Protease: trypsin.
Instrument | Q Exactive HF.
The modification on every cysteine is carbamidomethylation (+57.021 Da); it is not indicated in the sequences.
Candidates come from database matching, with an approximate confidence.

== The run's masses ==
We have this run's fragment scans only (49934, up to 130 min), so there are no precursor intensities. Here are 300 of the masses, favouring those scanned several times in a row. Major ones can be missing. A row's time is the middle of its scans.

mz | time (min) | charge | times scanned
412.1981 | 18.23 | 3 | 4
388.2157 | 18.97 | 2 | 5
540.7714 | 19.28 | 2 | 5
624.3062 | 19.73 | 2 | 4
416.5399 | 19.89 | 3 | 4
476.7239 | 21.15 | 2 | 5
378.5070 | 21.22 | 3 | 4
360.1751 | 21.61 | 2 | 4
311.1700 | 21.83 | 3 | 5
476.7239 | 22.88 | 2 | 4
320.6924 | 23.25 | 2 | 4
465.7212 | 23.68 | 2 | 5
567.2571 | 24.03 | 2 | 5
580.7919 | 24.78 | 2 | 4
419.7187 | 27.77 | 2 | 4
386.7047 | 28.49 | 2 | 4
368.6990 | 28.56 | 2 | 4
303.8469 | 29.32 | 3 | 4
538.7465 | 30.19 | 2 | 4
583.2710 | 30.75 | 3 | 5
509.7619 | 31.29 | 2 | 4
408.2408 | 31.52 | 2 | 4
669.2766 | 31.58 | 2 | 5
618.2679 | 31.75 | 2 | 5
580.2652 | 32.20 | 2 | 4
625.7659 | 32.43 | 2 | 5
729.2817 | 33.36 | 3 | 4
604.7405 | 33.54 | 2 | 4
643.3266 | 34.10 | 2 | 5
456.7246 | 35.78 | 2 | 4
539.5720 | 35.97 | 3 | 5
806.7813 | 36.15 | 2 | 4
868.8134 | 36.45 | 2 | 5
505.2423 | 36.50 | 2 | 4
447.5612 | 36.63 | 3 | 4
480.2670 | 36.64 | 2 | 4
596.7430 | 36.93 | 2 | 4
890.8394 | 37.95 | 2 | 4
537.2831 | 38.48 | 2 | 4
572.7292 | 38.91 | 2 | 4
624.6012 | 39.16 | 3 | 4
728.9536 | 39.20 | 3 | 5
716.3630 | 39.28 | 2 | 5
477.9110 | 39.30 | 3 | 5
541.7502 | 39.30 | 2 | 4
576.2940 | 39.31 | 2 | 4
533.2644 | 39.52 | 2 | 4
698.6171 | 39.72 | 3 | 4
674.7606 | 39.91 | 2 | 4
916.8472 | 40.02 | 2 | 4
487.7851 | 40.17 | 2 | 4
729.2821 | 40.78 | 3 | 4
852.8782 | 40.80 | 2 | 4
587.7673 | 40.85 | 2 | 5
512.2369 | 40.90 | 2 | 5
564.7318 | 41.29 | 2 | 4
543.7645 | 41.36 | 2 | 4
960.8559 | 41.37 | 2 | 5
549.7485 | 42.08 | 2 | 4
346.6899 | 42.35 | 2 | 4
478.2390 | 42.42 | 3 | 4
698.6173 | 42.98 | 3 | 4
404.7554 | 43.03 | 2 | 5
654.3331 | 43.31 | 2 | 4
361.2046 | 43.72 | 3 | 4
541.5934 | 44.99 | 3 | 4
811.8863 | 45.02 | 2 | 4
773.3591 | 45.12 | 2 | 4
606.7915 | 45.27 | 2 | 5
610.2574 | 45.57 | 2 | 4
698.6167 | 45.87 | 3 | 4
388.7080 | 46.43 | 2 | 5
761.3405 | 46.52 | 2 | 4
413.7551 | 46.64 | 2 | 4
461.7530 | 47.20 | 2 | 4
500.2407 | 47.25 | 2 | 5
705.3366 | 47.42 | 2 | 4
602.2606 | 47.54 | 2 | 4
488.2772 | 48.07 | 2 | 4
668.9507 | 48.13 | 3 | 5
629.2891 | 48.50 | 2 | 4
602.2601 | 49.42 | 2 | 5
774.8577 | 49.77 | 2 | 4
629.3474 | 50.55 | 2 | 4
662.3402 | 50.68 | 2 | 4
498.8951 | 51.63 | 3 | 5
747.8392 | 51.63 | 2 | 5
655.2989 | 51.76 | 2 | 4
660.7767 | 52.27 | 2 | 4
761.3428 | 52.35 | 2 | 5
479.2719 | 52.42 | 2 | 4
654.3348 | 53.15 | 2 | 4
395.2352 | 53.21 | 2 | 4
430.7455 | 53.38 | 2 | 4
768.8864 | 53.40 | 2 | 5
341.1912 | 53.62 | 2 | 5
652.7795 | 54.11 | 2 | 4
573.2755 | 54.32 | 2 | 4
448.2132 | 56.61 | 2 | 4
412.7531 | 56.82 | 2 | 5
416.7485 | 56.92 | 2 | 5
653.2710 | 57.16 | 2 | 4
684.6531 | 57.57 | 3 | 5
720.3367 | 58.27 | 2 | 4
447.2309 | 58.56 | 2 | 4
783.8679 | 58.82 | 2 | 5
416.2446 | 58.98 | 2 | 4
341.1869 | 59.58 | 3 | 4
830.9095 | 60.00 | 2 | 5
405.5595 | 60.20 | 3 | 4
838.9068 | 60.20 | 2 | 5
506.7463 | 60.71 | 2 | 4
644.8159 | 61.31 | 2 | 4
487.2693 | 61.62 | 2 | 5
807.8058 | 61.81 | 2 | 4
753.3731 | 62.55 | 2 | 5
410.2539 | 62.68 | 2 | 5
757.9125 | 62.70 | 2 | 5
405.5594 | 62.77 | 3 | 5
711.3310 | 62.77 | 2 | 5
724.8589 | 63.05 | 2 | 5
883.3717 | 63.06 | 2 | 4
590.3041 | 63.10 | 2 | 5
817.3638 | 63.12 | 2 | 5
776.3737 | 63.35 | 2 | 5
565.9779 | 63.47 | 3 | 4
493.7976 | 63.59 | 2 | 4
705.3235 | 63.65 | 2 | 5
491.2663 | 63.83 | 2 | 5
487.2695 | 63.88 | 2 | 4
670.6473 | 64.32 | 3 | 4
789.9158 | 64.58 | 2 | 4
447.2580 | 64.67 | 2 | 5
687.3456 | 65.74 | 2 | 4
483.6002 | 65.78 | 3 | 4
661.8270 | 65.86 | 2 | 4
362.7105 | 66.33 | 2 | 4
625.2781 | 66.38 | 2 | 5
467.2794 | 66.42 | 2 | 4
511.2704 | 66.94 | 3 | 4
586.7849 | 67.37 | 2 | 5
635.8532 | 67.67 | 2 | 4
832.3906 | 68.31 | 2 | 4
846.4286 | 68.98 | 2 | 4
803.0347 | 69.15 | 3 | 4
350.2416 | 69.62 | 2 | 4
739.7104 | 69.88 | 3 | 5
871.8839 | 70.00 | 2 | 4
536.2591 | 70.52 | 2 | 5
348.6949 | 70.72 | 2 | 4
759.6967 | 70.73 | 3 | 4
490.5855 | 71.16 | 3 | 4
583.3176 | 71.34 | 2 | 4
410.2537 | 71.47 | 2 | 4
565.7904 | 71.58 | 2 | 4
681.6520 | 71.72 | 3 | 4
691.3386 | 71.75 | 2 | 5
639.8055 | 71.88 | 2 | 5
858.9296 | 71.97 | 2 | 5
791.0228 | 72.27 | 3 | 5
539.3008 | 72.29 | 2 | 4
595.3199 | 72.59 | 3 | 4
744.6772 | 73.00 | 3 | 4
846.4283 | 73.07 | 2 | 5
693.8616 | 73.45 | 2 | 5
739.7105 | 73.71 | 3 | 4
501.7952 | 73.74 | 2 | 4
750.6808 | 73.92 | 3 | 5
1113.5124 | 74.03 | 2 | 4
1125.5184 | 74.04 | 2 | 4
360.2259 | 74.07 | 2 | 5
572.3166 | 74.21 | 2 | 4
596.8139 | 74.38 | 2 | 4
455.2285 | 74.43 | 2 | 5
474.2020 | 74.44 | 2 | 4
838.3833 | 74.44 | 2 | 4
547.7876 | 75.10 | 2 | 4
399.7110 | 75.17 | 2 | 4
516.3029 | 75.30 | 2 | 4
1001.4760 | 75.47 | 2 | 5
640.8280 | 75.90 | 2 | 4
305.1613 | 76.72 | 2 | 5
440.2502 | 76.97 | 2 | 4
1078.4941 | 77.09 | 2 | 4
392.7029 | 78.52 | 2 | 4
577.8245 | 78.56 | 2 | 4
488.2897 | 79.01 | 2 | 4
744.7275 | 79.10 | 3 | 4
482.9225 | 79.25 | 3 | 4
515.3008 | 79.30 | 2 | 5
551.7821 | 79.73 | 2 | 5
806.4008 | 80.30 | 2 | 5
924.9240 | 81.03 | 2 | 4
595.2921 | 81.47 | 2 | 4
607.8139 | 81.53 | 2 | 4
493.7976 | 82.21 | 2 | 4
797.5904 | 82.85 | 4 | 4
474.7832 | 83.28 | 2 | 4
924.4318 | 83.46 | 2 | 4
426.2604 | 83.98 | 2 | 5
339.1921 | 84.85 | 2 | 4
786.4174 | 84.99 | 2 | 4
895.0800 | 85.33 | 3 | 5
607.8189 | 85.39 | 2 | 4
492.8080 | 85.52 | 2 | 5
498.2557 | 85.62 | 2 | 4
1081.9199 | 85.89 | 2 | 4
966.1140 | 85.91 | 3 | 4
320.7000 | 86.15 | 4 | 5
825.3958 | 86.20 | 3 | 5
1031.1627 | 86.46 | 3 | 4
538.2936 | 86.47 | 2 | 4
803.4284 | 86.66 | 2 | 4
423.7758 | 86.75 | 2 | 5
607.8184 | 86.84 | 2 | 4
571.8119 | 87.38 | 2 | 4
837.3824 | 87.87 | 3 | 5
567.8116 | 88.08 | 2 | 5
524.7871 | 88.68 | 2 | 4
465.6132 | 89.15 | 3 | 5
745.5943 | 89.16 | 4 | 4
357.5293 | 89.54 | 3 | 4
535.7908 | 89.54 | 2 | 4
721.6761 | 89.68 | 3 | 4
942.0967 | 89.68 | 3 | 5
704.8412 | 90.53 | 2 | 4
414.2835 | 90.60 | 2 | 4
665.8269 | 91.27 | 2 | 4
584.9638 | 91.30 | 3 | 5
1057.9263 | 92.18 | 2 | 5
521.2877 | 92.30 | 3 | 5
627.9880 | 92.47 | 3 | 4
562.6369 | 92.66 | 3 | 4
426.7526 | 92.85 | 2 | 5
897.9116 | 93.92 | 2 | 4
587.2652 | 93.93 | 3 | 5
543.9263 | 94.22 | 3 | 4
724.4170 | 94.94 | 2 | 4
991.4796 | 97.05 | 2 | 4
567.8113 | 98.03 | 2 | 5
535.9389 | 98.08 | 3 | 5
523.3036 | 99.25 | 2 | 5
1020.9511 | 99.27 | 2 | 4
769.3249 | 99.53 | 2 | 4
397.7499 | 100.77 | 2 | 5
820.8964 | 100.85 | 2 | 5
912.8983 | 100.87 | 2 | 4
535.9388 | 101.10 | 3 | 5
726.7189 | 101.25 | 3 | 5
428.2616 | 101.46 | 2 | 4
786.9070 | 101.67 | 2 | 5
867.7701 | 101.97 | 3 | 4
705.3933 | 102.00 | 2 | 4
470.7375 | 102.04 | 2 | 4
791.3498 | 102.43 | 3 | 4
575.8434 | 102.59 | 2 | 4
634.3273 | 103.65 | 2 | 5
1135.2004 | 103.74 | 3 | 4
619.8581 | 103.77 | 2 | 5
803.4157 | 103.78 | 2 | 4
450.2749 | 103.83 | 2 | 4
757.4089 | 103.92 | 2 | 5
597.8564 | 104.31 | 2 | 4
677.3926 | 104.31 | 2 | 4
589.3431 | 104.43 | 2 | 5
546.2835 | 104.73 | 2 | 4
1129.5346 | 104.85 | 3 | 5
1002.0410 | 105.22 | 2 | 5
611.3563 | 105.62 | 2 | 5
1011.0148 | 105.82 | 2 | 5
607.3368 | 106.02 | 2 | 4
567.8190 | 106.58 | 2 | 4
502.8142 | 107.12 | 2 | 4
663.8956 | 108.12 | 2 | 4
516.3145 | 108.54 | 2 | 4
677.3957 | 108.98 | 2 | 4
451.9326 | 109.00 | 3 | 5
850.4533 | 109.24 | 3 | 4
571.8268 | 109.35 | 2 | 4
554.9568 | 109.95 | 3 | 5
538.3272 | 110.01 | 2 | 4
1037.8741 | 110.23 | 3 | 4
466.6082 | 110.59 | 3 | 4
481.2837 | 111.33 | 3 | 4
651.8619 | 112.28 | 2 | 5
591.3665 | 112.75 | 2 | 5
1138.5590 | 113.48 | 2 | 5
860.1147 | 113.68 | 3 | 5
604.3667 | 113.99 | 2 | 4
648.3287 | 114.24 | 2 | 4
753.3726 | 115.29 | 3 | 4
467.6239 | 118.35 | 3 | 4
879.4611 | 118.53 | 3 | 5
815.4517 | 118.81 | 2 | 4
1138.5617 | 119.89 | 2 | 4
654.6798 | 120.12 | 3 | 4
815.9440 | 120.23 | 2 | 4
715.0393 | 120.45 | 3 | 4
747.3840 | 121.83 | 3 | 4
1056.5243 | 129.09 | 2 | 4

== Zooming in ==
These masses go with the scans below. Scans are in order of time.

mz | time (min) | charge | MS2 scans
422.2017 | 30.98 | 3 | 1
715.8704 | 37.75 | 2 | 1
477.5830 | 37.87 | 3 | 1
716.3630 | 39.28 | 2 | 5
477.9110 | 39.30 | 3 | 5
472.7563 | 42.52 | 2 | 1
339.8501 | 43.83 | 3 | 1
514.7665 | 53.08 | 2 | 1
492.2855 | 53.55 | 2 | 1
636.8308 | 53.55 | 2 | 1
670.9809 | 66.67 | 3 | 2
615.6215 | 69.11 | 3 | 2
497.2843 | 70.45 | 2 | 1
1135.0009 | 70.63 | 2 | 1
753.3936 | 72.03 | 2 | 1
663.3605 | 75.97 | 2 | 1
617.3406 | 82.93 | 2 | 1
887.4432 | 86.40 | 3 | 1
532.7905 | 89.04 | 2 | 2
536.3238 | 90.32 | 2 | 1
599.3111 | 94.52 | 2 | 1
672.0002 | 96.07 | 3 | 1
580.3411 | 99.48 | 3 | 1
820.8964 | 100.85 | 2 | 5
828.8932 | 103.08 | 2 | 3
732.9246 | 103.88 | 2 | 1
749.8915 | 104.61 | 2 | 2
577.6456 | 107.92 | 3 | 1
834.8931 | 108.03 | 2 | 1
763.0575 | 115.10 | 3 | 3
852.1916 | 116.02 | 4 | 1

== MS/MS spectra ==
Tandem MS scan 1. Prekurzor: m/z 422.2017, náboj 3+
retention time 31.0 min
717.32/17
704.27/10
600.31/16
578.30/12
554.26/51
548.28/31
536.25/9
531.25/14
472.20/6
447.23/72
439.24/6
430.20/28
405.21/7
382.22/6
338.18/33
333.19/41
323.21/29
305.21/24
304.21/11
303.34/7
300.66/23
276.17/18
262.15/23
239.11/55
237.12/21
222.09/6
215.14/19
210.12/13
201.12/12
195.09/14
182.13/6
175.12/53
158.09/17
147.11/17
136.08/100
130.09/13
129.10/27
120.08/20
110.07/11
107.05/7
Best candidate: THVTDYTNASR, very strong
Peak assignments: 136.08 [immonium Y]; 447.23 [y4]; 239.11 [b2]; 175.12 [y1]; 554.26 [b5]; 333.19 [y3]; 338.18 [b3]; 548.28 [y5]; 430.20 [y4-NH3]; 262.15 [y2]; 158.09 [y1-NH3]; 717.32 [b6]; 531.25 [y5-NH3]; 201.12 [int(VT)]; 110.07 [immonium H]; 536.25 [b5-H2O]

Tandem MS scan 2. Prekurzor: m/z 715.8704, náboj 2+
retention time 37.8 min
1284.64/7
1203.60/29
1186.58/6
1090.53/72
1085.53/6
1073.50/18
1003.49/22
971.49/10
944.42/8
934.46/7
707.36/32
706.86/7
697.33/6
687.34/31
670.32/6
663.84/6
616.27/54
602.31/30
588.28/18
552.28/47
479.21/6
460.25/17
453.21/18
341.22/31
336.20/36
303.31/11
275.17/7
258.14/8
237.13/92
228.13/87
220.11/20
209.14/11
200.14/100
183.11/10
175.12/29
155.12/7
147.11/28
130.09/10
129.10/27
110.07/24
Best candidate: NLLSSANRDNAQK, very strong
Peak assignments: 200.14 [a2]; 228.13 [b2]; 1090.53 [y10]; 707.36 [parent-NH3^2]; 341.22 [b3]; 602.31 [y11^2]; 1203.60 [y11]; 147.11 [y1]; 129.10 [y1-H2O]; 1003.49 [y9]; 1073.50 [y10-NH3]; 460.25 [y4]; 971.49 [b9]; 130.09 [y1-NH3]; 258.14 [y2-NH3]; 275.17 [y2]; 1284.64 [b12]; 706.86 [parent-H2O^2]; 1085.53 [b10]; 1186.58 [y11-NH3]

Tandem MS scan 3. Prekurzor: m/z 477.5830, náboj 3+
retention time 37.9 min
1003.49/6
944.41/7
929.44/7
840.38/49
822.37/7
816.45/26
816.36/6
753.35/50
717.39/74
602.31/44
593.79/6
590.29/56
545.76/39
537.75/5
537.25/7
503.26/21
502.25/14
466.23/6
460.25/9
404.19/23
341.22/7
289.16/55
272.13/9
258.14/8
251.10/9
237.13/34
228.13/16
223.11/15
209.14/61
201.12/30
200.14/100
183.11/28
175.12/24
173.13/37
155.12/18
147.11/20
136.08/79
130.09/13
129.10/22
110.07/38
The same neutral mass as scan 2, at another charge and at about the same time. Shared peaks include scan 2's b2, b3, y1, y4, y9 and y11^2.
Best candidate: NLLSSANRDNAQK, strong
Peak assignments: 200.14 [a2]; 602.31 [y11^2]; 545.76 [y10^2]; 129.10 [y1-H2O]; 147.11 [y1]; 228.13 [b2]; 502.25 [y9^2]; 130.09 [y1-NH3]; 460.25 [y4]; 258.14 [y2-NH3]; 537.25 [y10-NH3^2]; 341.22 [b3]; 593.79 [y11-NH3^2]; 1003.49 [y9]

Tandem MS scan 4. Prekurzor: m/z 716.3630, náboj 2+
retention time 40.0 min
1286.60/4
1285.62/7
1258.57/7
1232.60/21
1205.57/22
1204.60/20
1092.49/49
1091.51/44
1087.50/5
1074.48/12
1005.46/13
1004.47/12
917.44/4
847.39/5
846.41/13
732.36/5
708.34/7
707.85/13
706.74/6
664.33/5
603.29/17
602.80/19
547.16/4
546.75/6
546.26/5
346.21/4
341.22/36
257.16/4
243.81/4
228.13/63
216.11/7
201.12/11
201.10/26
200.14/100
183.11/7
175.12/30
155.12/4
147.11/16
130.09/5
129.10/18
Relative to scan 3, this peptide measures about 0.98 Da heavier. Recurring here: scan 3's b2, b3 and y1. Shifted by that mass, divided by the ion's charge: that scan's y9 to 1004.47, y10^2 to 546.26, y11^2 to 602.80.
Best candidate: NLLSSANRDN[+0.9840]AQK, moderate or NLLSSAN[+0.9840]RDNAQK, very weak or NLLSSANRDNAQ[+0.9840]K, very weak
Peak assignments, assuming the first: 200.14 [a2]; 228.13 [b2]; 1091.51 [y10]; 341.22 [b3]; 1204.60 [y11]; 602.80 [y11^2]; 129.10 [y1-H2O]; 147.11 [y1]; 846.41 [y7]; 707.85 [parent-NH3^2]; 1004.47 [y9]; 1074.48 [y10-NH3]; 201.12 [int(LS)]; 183.11 [int(LS-H2O)]; 1285.62 [b12]; 546.26 [y10^2]; 130.09 [y1-NH3]; 732.36 [y6]; 257.16 [y2-H2O]; 917.44 [y8]; 346.21 [y3]

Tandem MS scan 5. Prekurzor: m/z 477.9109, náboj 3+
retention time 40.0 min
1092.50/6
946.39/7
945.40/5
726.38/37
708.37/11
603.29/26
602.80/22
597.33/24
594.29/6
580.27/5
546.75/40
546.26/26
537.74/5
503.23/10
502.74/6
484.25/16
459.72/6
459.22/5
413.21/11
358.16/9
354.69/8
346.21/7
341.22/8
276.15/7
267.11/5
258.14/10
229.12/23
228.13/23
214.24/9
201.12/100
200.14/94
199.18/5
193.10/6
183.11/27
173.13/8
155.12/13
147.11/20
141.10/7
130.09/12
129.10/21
Best candidate: NLLSSANRDN[+0.9840]AQK, weak or NLLSSAN[+0.9840]RDNAQK, very weak or NLLSSANRDNAQ[+0.9840]K, very weak
Peak assignments, assuming the first: 200.14 [a2]; 546.26 [y10^2]; 228.13 [b2]; 602.80 [y11^2]; 129.10 [y1-H2O]; 147.11 [y1]; 130.09 [y1-NH3]; 258.14 [y2-NH3]; 341.22 [b3]; 346.21 [y3]; 502.74 [y9^2]; 594.29 [y11-NH3^2]; 537.74 [y10-NH3^2]; 459.22 [y8^2]

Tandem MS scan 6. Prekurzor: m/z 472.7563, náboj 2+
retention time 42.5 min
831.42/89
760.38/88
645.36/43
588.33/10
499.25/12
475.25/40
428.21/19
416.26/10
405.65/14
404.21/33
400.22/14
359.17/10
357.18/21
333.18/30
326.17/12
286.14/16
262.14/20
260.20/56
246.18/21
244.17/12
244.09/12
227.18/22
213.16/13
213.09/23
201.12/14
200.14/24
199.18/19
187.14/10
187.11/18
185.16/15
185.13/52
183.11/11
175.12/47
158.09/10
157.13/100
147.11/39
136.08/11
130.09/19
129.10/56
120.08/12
Best candidate: IADGLAAADK, very strong
Peak assignments: 157.13 [a2]; 831.42 [y9]; 760.38 [y8]; 129.10 [y1-H2O]; 185.13 [b2]; 645.36 [y7]; 475.25 [y5]; 147.11 [y1]; 404.21 [y4]; 333.18 [y3]; 357.18 [b4]; 262.14 [y2]; 130.09 [y1-NH3]; 286.14 [int(DGL)]; 244.09 [int(ADG)]; 588.33 [y6]

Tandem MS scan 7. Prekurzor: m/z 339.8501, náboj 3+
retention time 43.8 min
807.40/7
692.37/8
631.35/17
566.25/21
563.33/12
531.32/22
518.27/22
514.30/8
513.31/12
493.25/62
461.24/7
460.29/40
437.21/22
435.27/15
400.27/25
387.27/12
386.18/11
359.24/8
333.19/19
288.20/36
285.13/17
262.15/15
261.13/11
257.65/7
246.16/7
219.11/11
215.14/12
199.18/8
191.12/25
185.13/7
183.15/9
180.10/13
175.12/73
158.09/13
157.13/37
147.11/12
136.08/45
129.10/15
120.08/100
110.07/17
Best candidate: PLDEYPKR, strong
Peak assignments: 175.12 [y1]; 136.08 [immonium Y]; 400.27 [y3]; 158.09 [y1-NH3]; 563.33 [y4]; 183.15 [a2]; 692.37 [y5]; 807.40 [y6]

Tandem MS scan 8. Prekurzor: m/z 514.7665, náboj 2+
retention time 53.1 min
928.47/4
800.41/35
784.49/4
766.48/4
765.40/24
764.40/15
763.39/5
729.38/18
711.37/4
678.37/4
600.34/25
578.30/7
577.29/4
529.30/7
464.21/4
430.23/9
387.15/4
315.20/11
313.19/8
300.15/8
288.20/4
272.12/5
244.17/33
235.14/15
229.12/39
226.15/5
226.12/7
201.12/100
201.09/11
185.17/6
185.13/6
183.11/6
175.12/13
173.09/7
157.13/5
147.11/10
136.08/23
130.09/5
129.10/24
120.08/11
Best candidate: DLAEAVDAPK, very strong
Peak assignments: 201.12 [a2]; 229.12 [b2]; 800.41 [y8]; 244.17 [y2]; 600.34 [y6]; 129.10 [y1-H2O]; 729.38 [y7]; 315.20 [y3]; 201.09 [int(AE)]; 147.11 [y1]; 430.23 [y4]; 300.15 [b3]; 173.09 [int(AE-CO)]; 529.30 [y5]; 185.13 [int(LA)]; 157.13 [int(LA-CO)]; 272.12 [int(AEA)]; 226.15 [y2-H2O]; 130.09 [y1-NH3]; 711.37 [y7-H2O]

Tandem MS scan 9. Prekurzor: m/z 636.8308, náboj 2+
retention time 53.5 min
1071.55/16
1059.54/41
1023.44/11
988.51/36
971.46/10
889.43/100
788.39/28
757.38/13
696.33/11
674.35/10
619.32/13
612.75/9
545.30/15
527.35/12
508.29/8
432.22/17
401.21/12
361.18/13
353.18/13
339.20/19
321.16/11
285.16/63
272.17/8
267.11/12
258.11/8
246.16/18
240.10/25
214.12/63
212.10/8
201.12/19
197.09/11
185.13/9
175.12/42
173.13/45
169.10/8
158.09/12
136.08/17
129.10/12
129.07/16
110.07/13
Best candidate: VNAVTNELAGER, very strong
Peak assignments: 889.43 [y8]; 214.12 [b2]; 285.16 [b3]; 173.13 [int(VT-CO)]; 175.12 [y1]; 1059.54 [y10]; 988.51 [y9]; 788.39 [y7]; 240.10 [int(AGE-H2O)]; 201.12 [int(VT)]; 432.22 [y4]; 129.07 [int(AG)]; 545.30 [y5]; 361.18 [y3]; 158.09 [y1-NH3]; 197.09 [b2-NH3]; 674.35 [y6]; 185.13 [int(LA)]; 258.11 [int(AGE)]

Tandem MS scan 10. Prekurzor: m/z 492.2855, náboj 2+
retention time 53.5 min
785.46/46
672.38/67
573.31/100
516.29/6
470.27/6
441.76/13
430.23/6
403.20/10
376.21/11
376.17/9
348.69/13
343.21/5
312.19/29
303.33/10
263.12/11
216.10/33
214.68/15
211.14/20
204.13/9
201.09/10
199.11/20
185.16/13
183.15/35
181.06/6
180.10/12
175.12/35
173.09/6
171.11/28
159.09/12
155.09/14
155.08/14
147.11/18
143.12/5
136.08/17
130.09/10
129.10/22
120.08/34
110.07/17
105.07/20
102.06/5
Best candidate: TPLVGINNR, very strong
Peak assignments: 573.31 [y5]; 672.38 [y6]; 785.46 [y7]; 175.12 [y1]; 183.15 [int(PL-CO)]; 312.19 [b3]; 171.11 [a2]; 199.11 [b2]; 211.14 [int(PL)]; 441.76 [y8^2]; 403.20 [y3]; 516.29 [y4]

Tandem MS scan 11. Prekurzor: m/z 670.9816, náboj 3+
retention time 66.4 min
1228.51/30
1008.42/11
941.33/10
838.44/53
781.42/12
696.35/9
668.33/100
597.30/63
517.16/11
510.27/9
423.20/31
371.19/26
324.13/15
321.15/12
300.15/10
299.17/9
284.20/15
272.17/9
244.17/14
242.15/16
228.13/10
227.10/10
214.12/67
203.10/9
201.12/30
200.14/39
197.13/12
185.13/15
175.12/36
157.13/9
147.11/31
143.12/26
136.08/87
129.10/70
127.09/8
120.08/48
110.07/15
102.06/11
Best candidate: GEHVPETEEYGIASTAYR with an M+2 precursor, very strong
Peak assignments: 668.33 [y6]; 136.08 [immonium Y]; 597.30 [y5]; 838.44 [y8]; 175.12 [y1]; 423.20 [b4]; 1228.51 [b11]; 242.15 [int(GIA)]; 110.07 [immonium H]; 324.13 [b3]; 185.13 [int(IA)]; 197.13 [int(VP)]; 781.42 [y7]; 321.15 [y2-NH3]; 102.06 [immonium E]; 1008.42 [b9]; 227.10 [int(PE)]; 157.13 [int(IA-CO)]; 510.27 [y4]

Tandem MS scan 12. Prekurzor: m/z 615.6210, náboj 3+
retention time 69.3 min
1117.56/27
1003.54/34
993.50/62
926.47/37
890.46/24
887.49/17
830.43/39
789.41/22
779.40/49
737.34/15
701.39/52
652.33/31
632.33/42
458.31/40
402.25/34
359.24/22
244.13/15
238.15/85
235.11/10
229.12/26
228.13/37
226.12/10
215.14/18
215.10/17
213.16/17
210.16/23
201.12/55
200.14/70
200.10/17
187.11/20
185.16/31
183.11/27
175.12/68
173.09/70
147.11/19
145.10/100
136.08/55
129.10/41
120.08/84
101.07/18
Best candidate: TAAQDGDM[+15.9949]IFFGADNKK, strong
Peak assignments: 145.10 [a2]; 120.08 [immonium F]; 173.09 [b2]; 779.40 [y7]; 632.33 [y6]; 129.10 [y1-H2O]; 926.47 [y8]; 147.11 [y1]; 101.07 [immonium Q]; 737.34 [y13^2]; 244.13 [b3]; 226.12 [b3-H2O]

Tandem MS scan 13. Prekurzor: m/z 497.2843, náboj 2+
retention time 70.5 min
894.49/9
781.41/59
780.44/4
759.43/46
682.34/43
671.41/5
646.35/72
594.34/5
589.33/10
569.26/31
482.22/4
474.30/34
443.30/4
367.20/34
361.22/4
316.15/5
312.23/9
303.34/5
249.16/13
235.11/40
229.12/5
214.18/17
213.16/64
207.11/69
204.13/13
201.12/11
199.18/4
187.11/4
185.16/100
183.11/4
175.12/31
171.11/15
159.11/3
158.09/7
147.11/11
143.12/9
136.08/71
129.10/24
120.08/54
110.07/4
Best candidate: VLVLSDYGK, very strong
Peak assignments: 185.16 [a2]; 136.08 [immonium Y]; 213.16 [b2]; 781.41 [y7]; 682.34 [y6]; 367.20 [y3]; 569.26 [y5]; 129.10 [y1-H2O]; 204.13 [y2]; 201.12 [int(LS)]; 147.11 [y1]; 312.23 [b3]; 894.49 [y8]; 316.15 [int(LSD)]; 482.22 [y4]; 183.11 [int(LS-H2O)]; 187.11 [y2-NH3]
Looks chimeric with: AYIGDLSVR/2 at m/z 497.27, with 175.12 [y1]; 235.11 [b2]; 361.22 [y3]; 474.30 [y4]; 589.33 [y5]; 646.35 [y6]; 759.43 [y7]

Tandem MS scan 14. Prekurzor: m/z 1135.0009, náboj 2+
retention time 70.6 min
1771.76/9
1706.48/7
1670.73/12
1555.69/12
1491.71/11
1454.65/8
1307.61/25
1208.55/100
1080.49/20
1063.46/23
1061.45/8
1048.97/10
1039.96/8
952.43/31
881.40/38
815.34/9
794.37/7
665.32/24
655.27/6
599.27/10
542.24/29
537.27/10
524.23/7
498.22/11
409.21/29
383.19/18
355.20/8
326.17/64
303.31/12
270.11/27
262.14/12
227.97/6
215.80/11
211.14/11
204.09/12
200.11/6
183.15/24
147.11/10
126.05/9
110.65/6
Best candidate: GDPLDTDTM[+15.9949]VGAQASEQQFDK, very strong
Peak assignments: 1208.55 [y11]; 326.17 [int(DPL)]; 881.40 [y7]; 952.43 [y8]; 409.21 [y3]; 542.24 [int(PLDTD)]; 270.11 [b3]; 1307.61 [y12]; 665.32 [y5]; 183.15 [int(PL-CO)]; 1063.46 [y9-NH3]; 1080.49 [y9]; 383.19 [b4]; 262.14 [y2]; 1555.69 [y14]; 1670.73 [y15]; 1491.71 [y14-CH4SO]; 498.22 [b5]; 211.14 [int(PL)]; 147.11 [y1]; 599.27 [b6]; 1048.97 [y19^2]; 537.27 [y4]; 1771.76 [y16]; 815.34 [b8]; 1061.45 [b10]; 1454.65 [y13]; 1039.96 [y19-H2O^2]; 355.20 [a4]; 794.37 [y6]

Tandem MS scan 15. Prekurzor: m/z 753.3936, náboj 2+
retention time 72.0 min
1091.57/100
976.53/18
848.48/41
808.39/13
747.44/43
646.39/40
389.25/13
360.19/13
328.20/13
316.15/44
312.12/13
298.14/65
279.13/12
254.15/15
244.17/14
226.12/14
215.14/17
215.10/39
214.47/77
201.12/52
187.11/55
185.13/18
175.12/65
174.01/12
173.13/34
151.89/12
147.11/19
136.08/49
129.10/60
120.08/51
Best candidate: DVTVDQTTGSITLR, very strong
Peak assignments: 1091.57 [y10]; 298.14 [b3-H2O]; 175.12 [y1]; 187.11 [a2]; 201.12 [int(VT)]; 316.15 [b3]; 747.44 [y7]; 848.48 [y8]; 646.39 [y6]; 215.10 [b2]; 173.13 [int(VT-CO)]; 976.53 [y9]; 215.14 [int(IT)]; 389.25 [y3]

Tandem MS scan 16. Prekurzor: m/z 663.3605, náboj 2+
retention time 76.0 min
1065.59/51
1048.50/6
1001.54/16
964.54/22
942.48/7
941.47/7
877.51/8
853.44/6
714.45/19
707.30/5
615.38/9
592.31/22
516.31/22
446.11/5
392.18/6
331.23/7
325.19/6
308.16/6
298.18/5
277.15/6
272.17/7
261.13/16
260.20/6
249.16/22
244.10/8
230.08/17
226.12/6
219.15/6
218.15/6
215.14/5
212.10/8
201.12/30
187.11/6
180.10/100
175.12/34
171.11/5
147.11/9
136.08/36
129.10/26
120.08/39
Best candidate: IM[+15.9949]TSYVVGQALK, very strong
Peak assignments: 1065.59 [y10]; 136.08 [immonium Y]; 129.10 [y1-H2O]; 516.31 [y5]; 964.54 [y9]; 714.45 [y7]; 261.13 [b2]; 615.38 [y6]; 147.11 [y1]; 877.51 [y8]; 331.23 [y3]; 260.20 [y2]; 298.18 [b3-CH4SO]

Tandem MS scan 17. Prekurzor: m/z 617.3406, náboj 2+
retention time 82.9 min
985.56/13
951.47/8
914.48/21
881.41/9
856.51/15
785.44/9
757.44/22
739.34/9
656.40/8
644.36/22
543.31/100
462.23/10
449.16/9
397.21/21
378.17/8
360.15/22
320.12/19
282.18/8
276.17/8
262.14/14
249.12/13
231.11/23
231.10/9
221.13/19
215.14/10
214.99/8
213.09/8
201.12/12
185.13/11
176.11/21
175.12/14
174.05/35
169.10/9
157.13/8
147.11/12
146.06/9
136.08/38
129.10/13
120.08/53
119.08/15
Best candidate: FTEVITPLADK, very strong
Peak assignments: 543.31 [y5]; 120.08 [immonium F]; 231.11 [b2-H2O]; 757.44 [y7]; 644.36 [y6]; 360.15 [b3-H2O]; 397.21 [int(PLAD)]; 221.13 [a2]; 856.51 [y8]; 262.14 [y2]; 985.56 [y9]; 249.12 [b2]; 129.10 [y1-H2O]; 147.11 [y1]; 185.13 [int(LA)]; 215.14 [int(IT)]; 231.10 [int(TE)]; 157.13 [int(LA-CO)]; 282.18 [int(PLA)]; 378.17 [b3]; 213.09 [int(TE-H2O)]

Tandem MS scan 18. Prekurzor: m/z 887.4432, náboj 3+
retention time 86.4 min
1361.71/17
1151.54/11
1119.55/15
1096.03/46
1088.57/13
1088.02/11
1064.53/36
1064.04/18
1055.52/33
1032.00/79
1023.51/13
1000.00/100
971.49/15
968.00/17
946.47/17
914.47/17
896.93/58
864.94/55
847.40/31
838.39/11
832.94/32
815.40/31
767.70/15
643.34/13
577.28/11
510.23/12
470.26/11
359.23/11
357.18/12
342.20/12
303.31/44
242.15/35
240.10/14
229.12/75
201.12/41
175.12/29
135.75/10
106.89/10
Best candidate: IDIQQGNVVTQDM[+15.9949]IDQLRPGM[+15.9949]TR, strong
Peak assignments: 1000.00 [y18-CH4SO^2]; 1032.00 [y18^2]; 229.12 [b2]; 896.93 [y15^2]; 864.94 [y15-CH4SO^2]; 1096.03 [y19^2]; 201.12 [a2]; 1064.53 [y19-CH4SO^2 M+1]; 242.15 [int(IQ)]; 815.40 [y14-CH4SO^2]; 847.40 [y14^2]; 175.12 [y1]; 1064.04 [y19-CH4SO^2]; 946.47 [y16^2]; 914.47 [y16-CH4SO^2]; 1119.55 [b20^2]; 357.18 [int(DIQ)]; 342.20 [b3]; 470.26 [b4]; 577.28 [y5]; 1151.54 [y20-NH3^2]; 838.39 [y14-H2O^2]

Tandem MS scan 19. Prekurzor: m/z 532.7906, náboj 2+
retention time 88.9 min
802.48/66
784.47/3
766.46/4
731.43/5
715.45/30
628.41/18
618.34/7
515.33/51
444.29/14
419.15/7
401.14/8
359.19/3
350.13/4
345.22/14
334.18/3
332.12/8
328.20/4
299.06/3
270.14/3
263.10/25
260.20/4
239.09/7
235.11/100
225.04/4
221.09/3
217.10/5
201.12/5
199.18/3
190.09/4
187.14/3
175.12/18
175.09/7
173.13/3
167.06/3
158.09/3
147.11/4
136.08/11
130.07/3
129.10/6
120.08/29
Best candidate: DFSSIAVGIR, very strong
Peak assignments: 235.11 [a2]; 802.48 [y8]; 515.33 [y5]; 715.45 [y7]; 120.08 [immonium F]; 263.10 [b2]; 628.41 [y6]; 175.12 [y1]; 444.29 [y4]; 345.22 [y3]; 332.12 [b3-H2O]; 419.15 [b4-H2O]; 201.12 [int(SI)]; 350.13 [b3]; 328.20 [y3-NH3]; 173.13 [int(SI-CO)]; 784.47 [y8-H2O]; 158.09 [y1-NH3]; 359.19 [int(SSIA)]

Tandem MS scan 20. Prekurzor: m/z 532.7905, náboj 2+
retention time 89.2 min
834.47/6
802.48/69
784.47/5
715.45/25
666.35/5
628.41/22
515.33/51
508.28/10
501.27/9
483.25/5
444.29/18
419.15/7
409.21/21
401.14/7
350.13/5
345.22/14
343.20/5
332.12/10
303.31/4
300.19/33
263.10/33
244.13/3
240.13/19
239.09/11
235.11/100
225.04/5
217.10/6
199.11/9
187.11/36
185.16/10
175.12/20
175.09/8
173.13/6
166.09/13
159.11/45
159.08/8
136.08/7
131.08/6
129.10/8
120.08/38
The same precursor as scan 19 and at about the same time. The peaks in common include scan 19's b3, y1, y3, y4, y5, y6, y7 and y8.
Best candidate: DFSSIAVGIR, very strong
Peak assignments: 235.11 [a2]; 802.48 [y8]; 515.33 [y5]; 120.08 [immonium F]; 263.10 [b2]; 715.45 [y7]; 628.41 [y6]; 175.12 [y1]; 444.29 [y4]; 345.22 [y3]; 332.12 [b3-H2O]; 419.15 [b4-H2O]; 350.13 [b3]; 784.47 [y8-H2O]

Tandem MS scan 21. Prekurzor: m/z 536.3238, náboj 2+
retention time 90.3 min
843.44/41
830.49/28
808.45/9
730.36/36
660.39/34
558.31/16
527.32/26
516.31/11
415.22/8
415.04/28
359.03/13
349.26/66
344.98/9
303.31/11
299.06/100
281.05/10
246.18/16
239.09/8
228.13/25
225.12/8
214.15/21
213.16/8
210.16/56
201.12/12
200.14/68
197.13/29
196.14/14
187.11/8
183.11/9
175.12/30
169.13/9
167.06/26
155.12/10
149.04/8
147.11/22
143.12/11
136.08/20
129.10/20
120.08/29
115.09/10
Best candidate: QLGLTALEVK, strong
Peak assignments: 660.39 [y6]; 830.49 [y8]; 527.32 [parent-H2O^2]; 147.11 [y1]; 214.15 [a2]; 129.10 [y1-H2O]; 246.18 [y2]; 808.45 [b8-H2O]; 225.12 [b2-NH3]

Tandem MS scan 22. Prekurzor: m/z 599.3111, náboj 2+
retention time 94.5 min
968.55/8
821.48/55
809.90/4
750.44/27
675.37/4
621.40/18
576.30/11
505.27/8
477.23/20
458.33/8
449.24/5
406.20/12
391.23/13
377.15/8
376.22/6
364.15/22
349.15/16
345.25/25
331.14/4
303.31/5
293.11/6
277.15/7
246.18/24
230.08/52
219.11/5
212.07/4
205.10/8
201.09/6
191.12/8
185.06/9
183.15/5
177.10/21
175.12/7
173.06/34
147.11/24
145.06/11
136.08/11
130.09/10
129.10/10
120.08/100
Best candidate: DGGFAEYIVVK, very strong
Peak assignments: 120.08 [immonium F]; 821.48 [y7]; 230.08 [b3]; 173.06 [b2]; 750.44 [y6]; 345.25 [y3]; 147.11 [y1]; 246.18 [y2]; 364.15 [int(AEY)]; 177.10 [int(GF-CO)]; 477.23 [int(AEYI)]; 621.40 [y5]; 349.15 [a4]; 406.20 [int(EYI)]; 145.06 [a2]; 136.08 [immonium Y]; 130.09 [y1-NH3]; 129.10 [y1-H2O]; 968.55 [y8]; 505.27 [int(EYIV)]; 458.33 [y4]; 205.10 [int(GF)]; 377.15 [b4]; 191.12 [int(FA-CO)]; 277.15 [int(YI)]; 293.11 [int(EY)]; 201.09 [int(AE)]; 376.22 [int(YIV)]; 219.11 [int(FA)]; 212.07 [b3-H2O]

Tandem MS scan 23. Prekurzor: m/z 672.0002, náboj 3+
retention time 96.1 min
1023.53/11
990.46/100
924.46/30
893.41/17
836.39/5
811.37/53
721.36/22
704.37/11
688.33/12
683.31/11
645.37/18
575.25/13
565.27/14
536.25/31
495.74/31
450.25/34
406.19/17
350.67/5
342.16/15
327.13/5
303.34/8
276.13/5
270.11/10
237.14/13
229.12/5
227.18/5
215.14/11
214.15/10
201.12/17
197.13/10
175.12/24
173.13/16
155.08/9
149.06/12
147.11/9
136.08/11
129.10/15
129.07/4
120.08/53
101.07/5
Best candidate: HVPSDFQLVPGDGVDGFAR with an M+1 precursor, very strong
Peak assignments: 990.46 [y10]; 120.08 [immonium F]; 811.37 [b7]; 450.25 [y4]; 495.74 [y10^2]; 536.25 [b5]; 924.46 [b8]; 175.12 [y1]; 721.36 [y7]; 893.41 [y9]; 406.19 [b7^2]; 342.16 [b6^2]; 565.27 [y5]; 237.14 [b2]; 575.25 [int(PSDFQ)]; 688.33 [int(PSDFQL)]; 683.31 [b6]; 1023.53 [b9]; 270.11 [int(PGD)]; 197.13 [int(VP)]; 155.08 [int(PG)]; 327.13 [int(PGDG)]; 101.07 [immonium Q]; 276.13 [int(FQ)]; 836.39 [y8]

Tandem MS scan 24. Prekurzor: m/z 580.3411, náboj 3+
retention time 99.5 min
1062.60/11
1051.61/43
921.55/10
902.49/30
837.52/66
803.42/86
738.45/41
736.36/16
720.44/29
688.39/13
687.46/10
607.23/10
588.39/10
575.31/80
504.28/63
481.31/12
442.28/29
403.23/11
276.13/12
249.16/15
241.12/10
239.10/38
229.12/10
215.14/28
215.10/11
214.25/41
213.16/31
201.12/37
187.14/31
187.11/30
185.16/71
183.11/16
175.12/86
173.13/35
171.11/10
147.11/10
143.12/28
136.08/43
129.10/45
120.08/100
Best candidate: KGPVVLGSVVDLATVER, very strong
Peak assignments: 803.42 [y7]; 175.12 [y1]; 575.31 [y5]; 185.16 [int(VL-CO)]; 837.52 [b9]; 504.28 [y4]; 1051.61 [b11]; 738.45 [b8]; 201.12 [int(TV)]; 173.13 [int(TV-CO)]; 213.16 [int(VL)]; 902.49 [y8]; 187.11 [int(SV)]; 720.44 [b8-H2O]; 143.12 [int(LG-CO)]; 183.11 [b4-NH3^2]; 688.39 [y6]; 481.31 [b5]; 403.23 [y3]; 215.10 [int(VD)]; 229.12 [int(DL)]; 171.11 [int(LG)]

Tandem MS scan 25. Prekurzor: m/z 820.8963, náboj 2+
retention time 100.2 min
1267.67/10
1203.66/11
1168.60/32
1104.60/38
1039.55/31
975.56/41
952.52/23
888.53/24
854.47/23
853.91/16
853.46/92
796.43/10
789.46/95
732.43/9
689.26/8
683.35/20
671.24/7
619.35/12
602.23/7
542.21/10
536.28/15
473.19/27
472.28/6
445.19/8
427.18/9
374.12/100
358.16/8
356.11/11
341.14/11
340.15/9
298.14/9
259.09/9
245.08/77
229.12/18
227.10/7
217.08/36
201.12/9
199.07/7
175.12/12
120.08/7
Best candidate: DEEVESVGLFTLM[+15.9949]R, very strong
Peak assignments: 374.12 [b3]; 789.46 [y7-CH4SO]; 853.46 [y7]; 245.08 [b2]; 975.56 [y9-CH4SO]; 1104.60 [y10-CH4SO]; 217.08 [a2]; 1168.60 [y10]; 1039.55 [y9]; 473.19 [b4]; 888.53 [y8-CH4SO]; 952.52 [y8]; 683.35 [y5]; 229.12 [int(EV)]; 536.28 [y4]; 175.12 [y1]; 619.35 [y5-CH4SO]; 356.11 [b3-H2O]; 1203.66 [y11-CH4SO]; 1267.67 [y11]; 796.43 [y6]; 259.09 [int(EE)]; 340.15 [int(EEV-H2O)]; 732.43 [y6-CH4SO]; 201.12 [int(EV-CO)]; 445.19 [a4]; 689.26 [b6]; 358.16 [int(EEV)]; 671.24 [b6-H2O]; 120.08 [immonium F]; 602.23 [b5]; 472.28 [y4-CH4SO]

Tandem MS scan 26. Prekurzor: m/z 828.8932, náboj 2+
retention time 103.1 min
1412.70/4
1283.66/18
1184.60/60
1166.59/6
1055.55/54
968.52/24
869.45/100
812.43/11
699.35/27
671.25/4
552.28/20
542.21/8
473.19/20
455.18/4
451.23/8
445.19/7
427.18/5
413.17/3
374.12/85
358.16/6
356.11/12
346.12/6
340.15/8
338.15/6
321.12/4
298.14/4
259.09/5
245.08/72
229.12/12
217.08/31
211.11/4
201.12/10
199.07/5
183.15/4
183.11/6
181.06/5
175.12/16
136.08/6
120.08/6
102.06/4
Relative to scan 25, this peptide measures about 15.99 Da heavier. Recurring here: that scan's b2, b3, b4 and y1. Moved by the same mass: scan 25's y4 to 552.28, y5 to 699.35, y6 to 812.43, y7 to 869.45, y8 to 968.52.
Best candidate: DEEVESVGLFTLM[+31.9898]R, strong
Peak assignments: 869.45 [y7]; 374.12 [b3]; 245.08 [b2]; 1184.60 [y10]; 1055.55 [y9]; 217.08 [a2]; 699.35 [y5]; 968.52 [y8]; 473.19 [b4]; 552.28 [y4]; 1283.66 [y11]; 175.12 [y1]; 229.12 [int(EV)]; 356.11 [b3-H2O]; 812.43 [y6]; 201.12 [int(EV-CO)]; 340.15 [int(EEV-H2O)]; 451.23 [y3]; 445.19 [a4]; 338.15 [y2]; 1166.59 [y10-H2O]; 120.08 [immonium F]; 358.16 [int(EEV)]; 346.12 [a3]; 259.09 [int(EE)]; 102.06 [immonium E]; 671.25 [b6-H2O]; 1412.70 [y12]; 211.11 [int(EV-H2O)]; 455.18 [b4-H2O]; 321.12 [y2-NH3]

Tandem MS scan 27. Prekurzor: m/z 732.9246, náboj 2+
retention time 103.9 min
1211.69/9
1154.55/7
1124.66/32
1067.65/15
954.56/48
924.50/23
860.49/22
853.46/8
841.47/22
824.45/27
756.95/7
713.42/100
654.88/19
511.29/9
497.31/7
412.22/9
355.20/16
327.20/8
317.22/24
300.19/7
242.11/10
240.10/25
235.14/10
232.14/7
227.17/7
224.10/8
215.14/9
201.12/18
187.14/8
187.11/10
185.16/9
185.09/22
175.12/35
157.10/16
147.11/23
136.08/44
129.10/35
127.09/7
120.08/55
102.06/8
Best candidate: VGPSGLLQPLADGLK, very strong
Peak assignments: 713.42 [y7]; 954.56 [y9]; 129.10 [a2]; 1124.66 [y11]; 824.45 [y8-NH3]; 317.22 [y3]; 147.11 [y1]; 841.47 [y8]; 185.09 [int(PS)]; 654.88 [y13^2]; 157.10 [b2]; 355.20 [int(PSGL)]; 1067.65 [y10]; 242.11 [int(GPS)]; 511.29 [b6]; 1211.69 [y12]; 224.10 [int(GPS-H2O)]; 227.17 [int(LL)]; 300.19 [y3-NH3]

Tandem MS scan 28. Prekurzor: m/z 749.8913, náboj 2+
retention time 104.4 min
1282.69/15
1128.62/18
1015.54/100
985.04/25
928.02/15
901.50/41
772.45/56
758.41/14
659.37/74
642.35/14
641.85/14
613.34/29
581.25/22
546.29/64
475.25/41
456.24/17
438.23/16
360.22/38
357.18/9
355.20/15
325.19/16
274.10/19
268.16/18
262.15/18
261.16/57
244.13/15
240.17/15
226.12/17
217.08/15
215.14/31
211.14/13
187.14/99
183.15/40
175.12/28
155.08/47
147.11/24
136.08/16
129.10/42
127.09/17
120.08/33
Best candidate: none found

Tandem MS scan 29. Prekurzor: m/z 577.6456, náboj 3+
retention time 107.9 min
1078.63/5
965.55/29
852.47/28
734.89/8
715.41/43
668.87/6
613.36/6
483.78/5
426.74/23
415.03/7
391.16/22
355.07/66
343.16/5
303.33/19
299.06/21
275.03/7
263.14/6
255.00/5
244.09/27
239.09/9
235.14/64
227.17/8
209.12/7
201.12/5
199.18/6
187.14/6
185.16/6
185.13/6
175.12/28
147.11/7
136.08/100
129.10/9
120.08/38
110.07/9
Best candidate: YVDQFILHGLEQLR, very strong
Peak assignments: 136.08 [immonium Y]; 235.14 [a2]; 715.41 [y6]; 120.08 [immonium F]; 965.55 [y8]; 852.47 [y7]; 175.12 [y1]; 244.09 [int(DQ)]; 426.74 [y7^2]; 391.16 [int(DQF)]; 110.07 [immonium H]; 734.89 [y12^2]; 227.17 [int(IL)]; 199.18 [int(IL-CO)]; 263.14 [b2]; 668.87 [y11-NH3^2]; 613.36 [y10^2]; 1078.63 [y9]; 343.16 [int(VDQ)]

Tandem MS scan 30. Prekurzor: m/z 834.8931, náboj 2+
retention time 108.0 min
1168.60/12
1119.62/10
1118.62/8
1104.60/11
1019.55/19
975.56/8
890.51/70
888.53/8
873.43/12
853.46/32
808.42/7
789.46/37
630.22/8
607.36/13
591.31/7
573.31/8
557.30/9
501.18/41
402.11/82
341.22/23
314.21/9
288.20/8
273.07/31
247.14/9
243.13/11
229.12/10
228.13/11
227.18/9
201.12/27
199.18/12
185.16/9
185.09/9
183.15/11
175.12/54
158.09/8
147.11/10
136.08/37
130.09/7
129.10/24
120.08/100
Best candidate: [+27.9949]-DEEVESVGLFTLM[+15.9949]R, weak
Peak assignments: 120.08 [immonium F]; 402.11 [b3]; 175.12 [y1]; 501.18 [b4]; 789.46 [y7-CH4SO]; 853.46 [y7]; 273.07 [b2]; 201.12 [int(EV-CO)]; 1168.60 [y10]; 1104.60 [y10-CH4SO]; 229.12 [int(EV)]; 975.56 [y9-CH4SO]; 630.22 [b5]; 158.09 [y1-NH3]; 888.53 [y8-CH4SO]

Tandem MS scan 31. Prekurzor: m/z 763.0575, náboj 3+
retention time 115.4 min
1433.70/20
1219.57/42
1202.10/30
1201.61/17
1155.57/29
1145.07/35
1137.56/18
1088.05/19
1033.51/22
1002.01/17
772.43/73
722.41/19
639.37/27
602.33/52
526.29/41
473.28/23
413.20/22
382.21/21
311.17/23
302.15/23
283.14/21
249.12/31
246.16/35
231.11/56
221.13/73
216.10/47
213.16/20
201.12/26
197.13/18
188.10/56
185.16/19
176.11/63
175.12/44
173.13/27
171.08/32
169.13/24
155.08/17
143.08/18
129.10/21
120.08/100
Best candidate: NTPVSELITLGENM[+15.9949]GLENLAR, strong
Peak assignments: 772.43 [y7]; 188.10 [a2]; 602.33 [y5]; 216.10 [b2]; 175.12 [y1]; 1219.57 [y11]; 526.29 [int(PVSEL)]; 246.16 [y2]; 1155.57 [y11-CH4SO]; 639.37 [int(PVSELI)]; 473.28 [y4]; 1033.51 [y9]; 413.20 [int(PVSE)]; 1433.70 [y13]

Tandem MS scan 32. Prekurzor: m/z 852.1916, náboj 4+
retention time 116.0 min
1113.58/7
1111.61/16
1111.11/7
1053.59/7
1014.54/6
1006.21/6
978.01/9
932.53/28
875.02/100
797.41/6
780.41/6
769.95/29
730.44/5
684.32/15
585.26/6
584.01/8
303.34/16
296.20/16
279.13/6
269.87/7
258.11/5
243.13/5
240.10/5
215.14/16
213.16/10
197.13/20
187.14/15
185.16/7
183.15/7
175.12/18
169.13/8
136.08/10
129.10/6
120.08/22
Best candidate: not identified

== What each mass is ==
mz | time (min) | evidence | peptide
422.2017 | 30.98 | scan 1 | THVTDYTNASR
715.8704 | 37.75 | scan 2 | NLLSSANRDNAQK
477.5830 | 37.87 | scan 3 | NLLSSANRDNAQK
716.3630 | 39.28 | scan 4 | NLLSSANRDN[+0.9840]AQK (site uncertain)
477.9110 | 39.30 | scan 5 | NLLSSANRDN[+0.9840]AQK (site uncertain)
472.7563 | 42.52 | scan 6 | IADGLAAADK
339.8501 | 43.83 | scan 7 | PLDEYPKR
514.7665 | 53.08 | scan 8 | DLAEAVDAPK
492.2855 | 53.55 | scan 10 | TPLVGINNR
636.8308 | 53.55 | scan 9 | VNAVTNELAGER
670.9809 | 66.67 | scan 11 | GEHVPETEEYGIASTAYR with an M+2 precursor
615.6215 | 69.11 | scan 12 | TAAQDGDM[+15.9949]IFFGADNKK
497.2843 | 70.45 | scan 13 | VLVLSDYGK
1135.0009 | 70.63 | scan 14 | GDPLDTDTM[+15.9949]VGAQASEQQFDK
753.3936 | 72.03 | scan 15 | DVTVDQTTGSITLR
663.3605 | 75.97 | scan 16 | IM[+15.9949]TSYVVGQALK
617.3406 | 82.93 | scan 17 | FTEVITPLADK
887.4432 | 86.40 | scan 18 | IDIQQGNVVTQDM[+15.9949]IDQLRPGM[+15.9949]TR
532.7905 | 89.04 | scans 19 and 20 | DFSSIAVGIR
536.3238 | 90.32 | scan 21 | QLGLTALEVK
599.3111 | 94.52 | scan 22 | DGGFAEYIVVK
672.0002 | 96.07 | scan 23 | HVPSDFQLVPGDGVDGFAR with an M+1 precursor
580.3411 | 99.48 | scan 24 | KGPVVLGSVVDLATVER
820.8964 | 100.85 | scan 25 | DEEVESVGLFTLM[+15.9949]R
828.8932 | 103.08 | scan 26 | DEEVESVGLFTLM[+31.9898]R
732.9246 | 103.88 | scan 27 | VGPSGLLQPLADGLK
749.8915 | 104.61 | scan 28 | not assigned
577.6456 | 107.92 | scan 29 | YVDQFILHGLEQLR
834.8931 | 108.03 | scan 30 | [+27.9949]-DEEVESVGLFTLM[+15.9949]R (only a guess)
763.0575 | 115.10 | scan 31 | NTPVSELITLGENM[+15.9949]GLENLAR
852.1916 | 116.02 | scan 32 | not assigned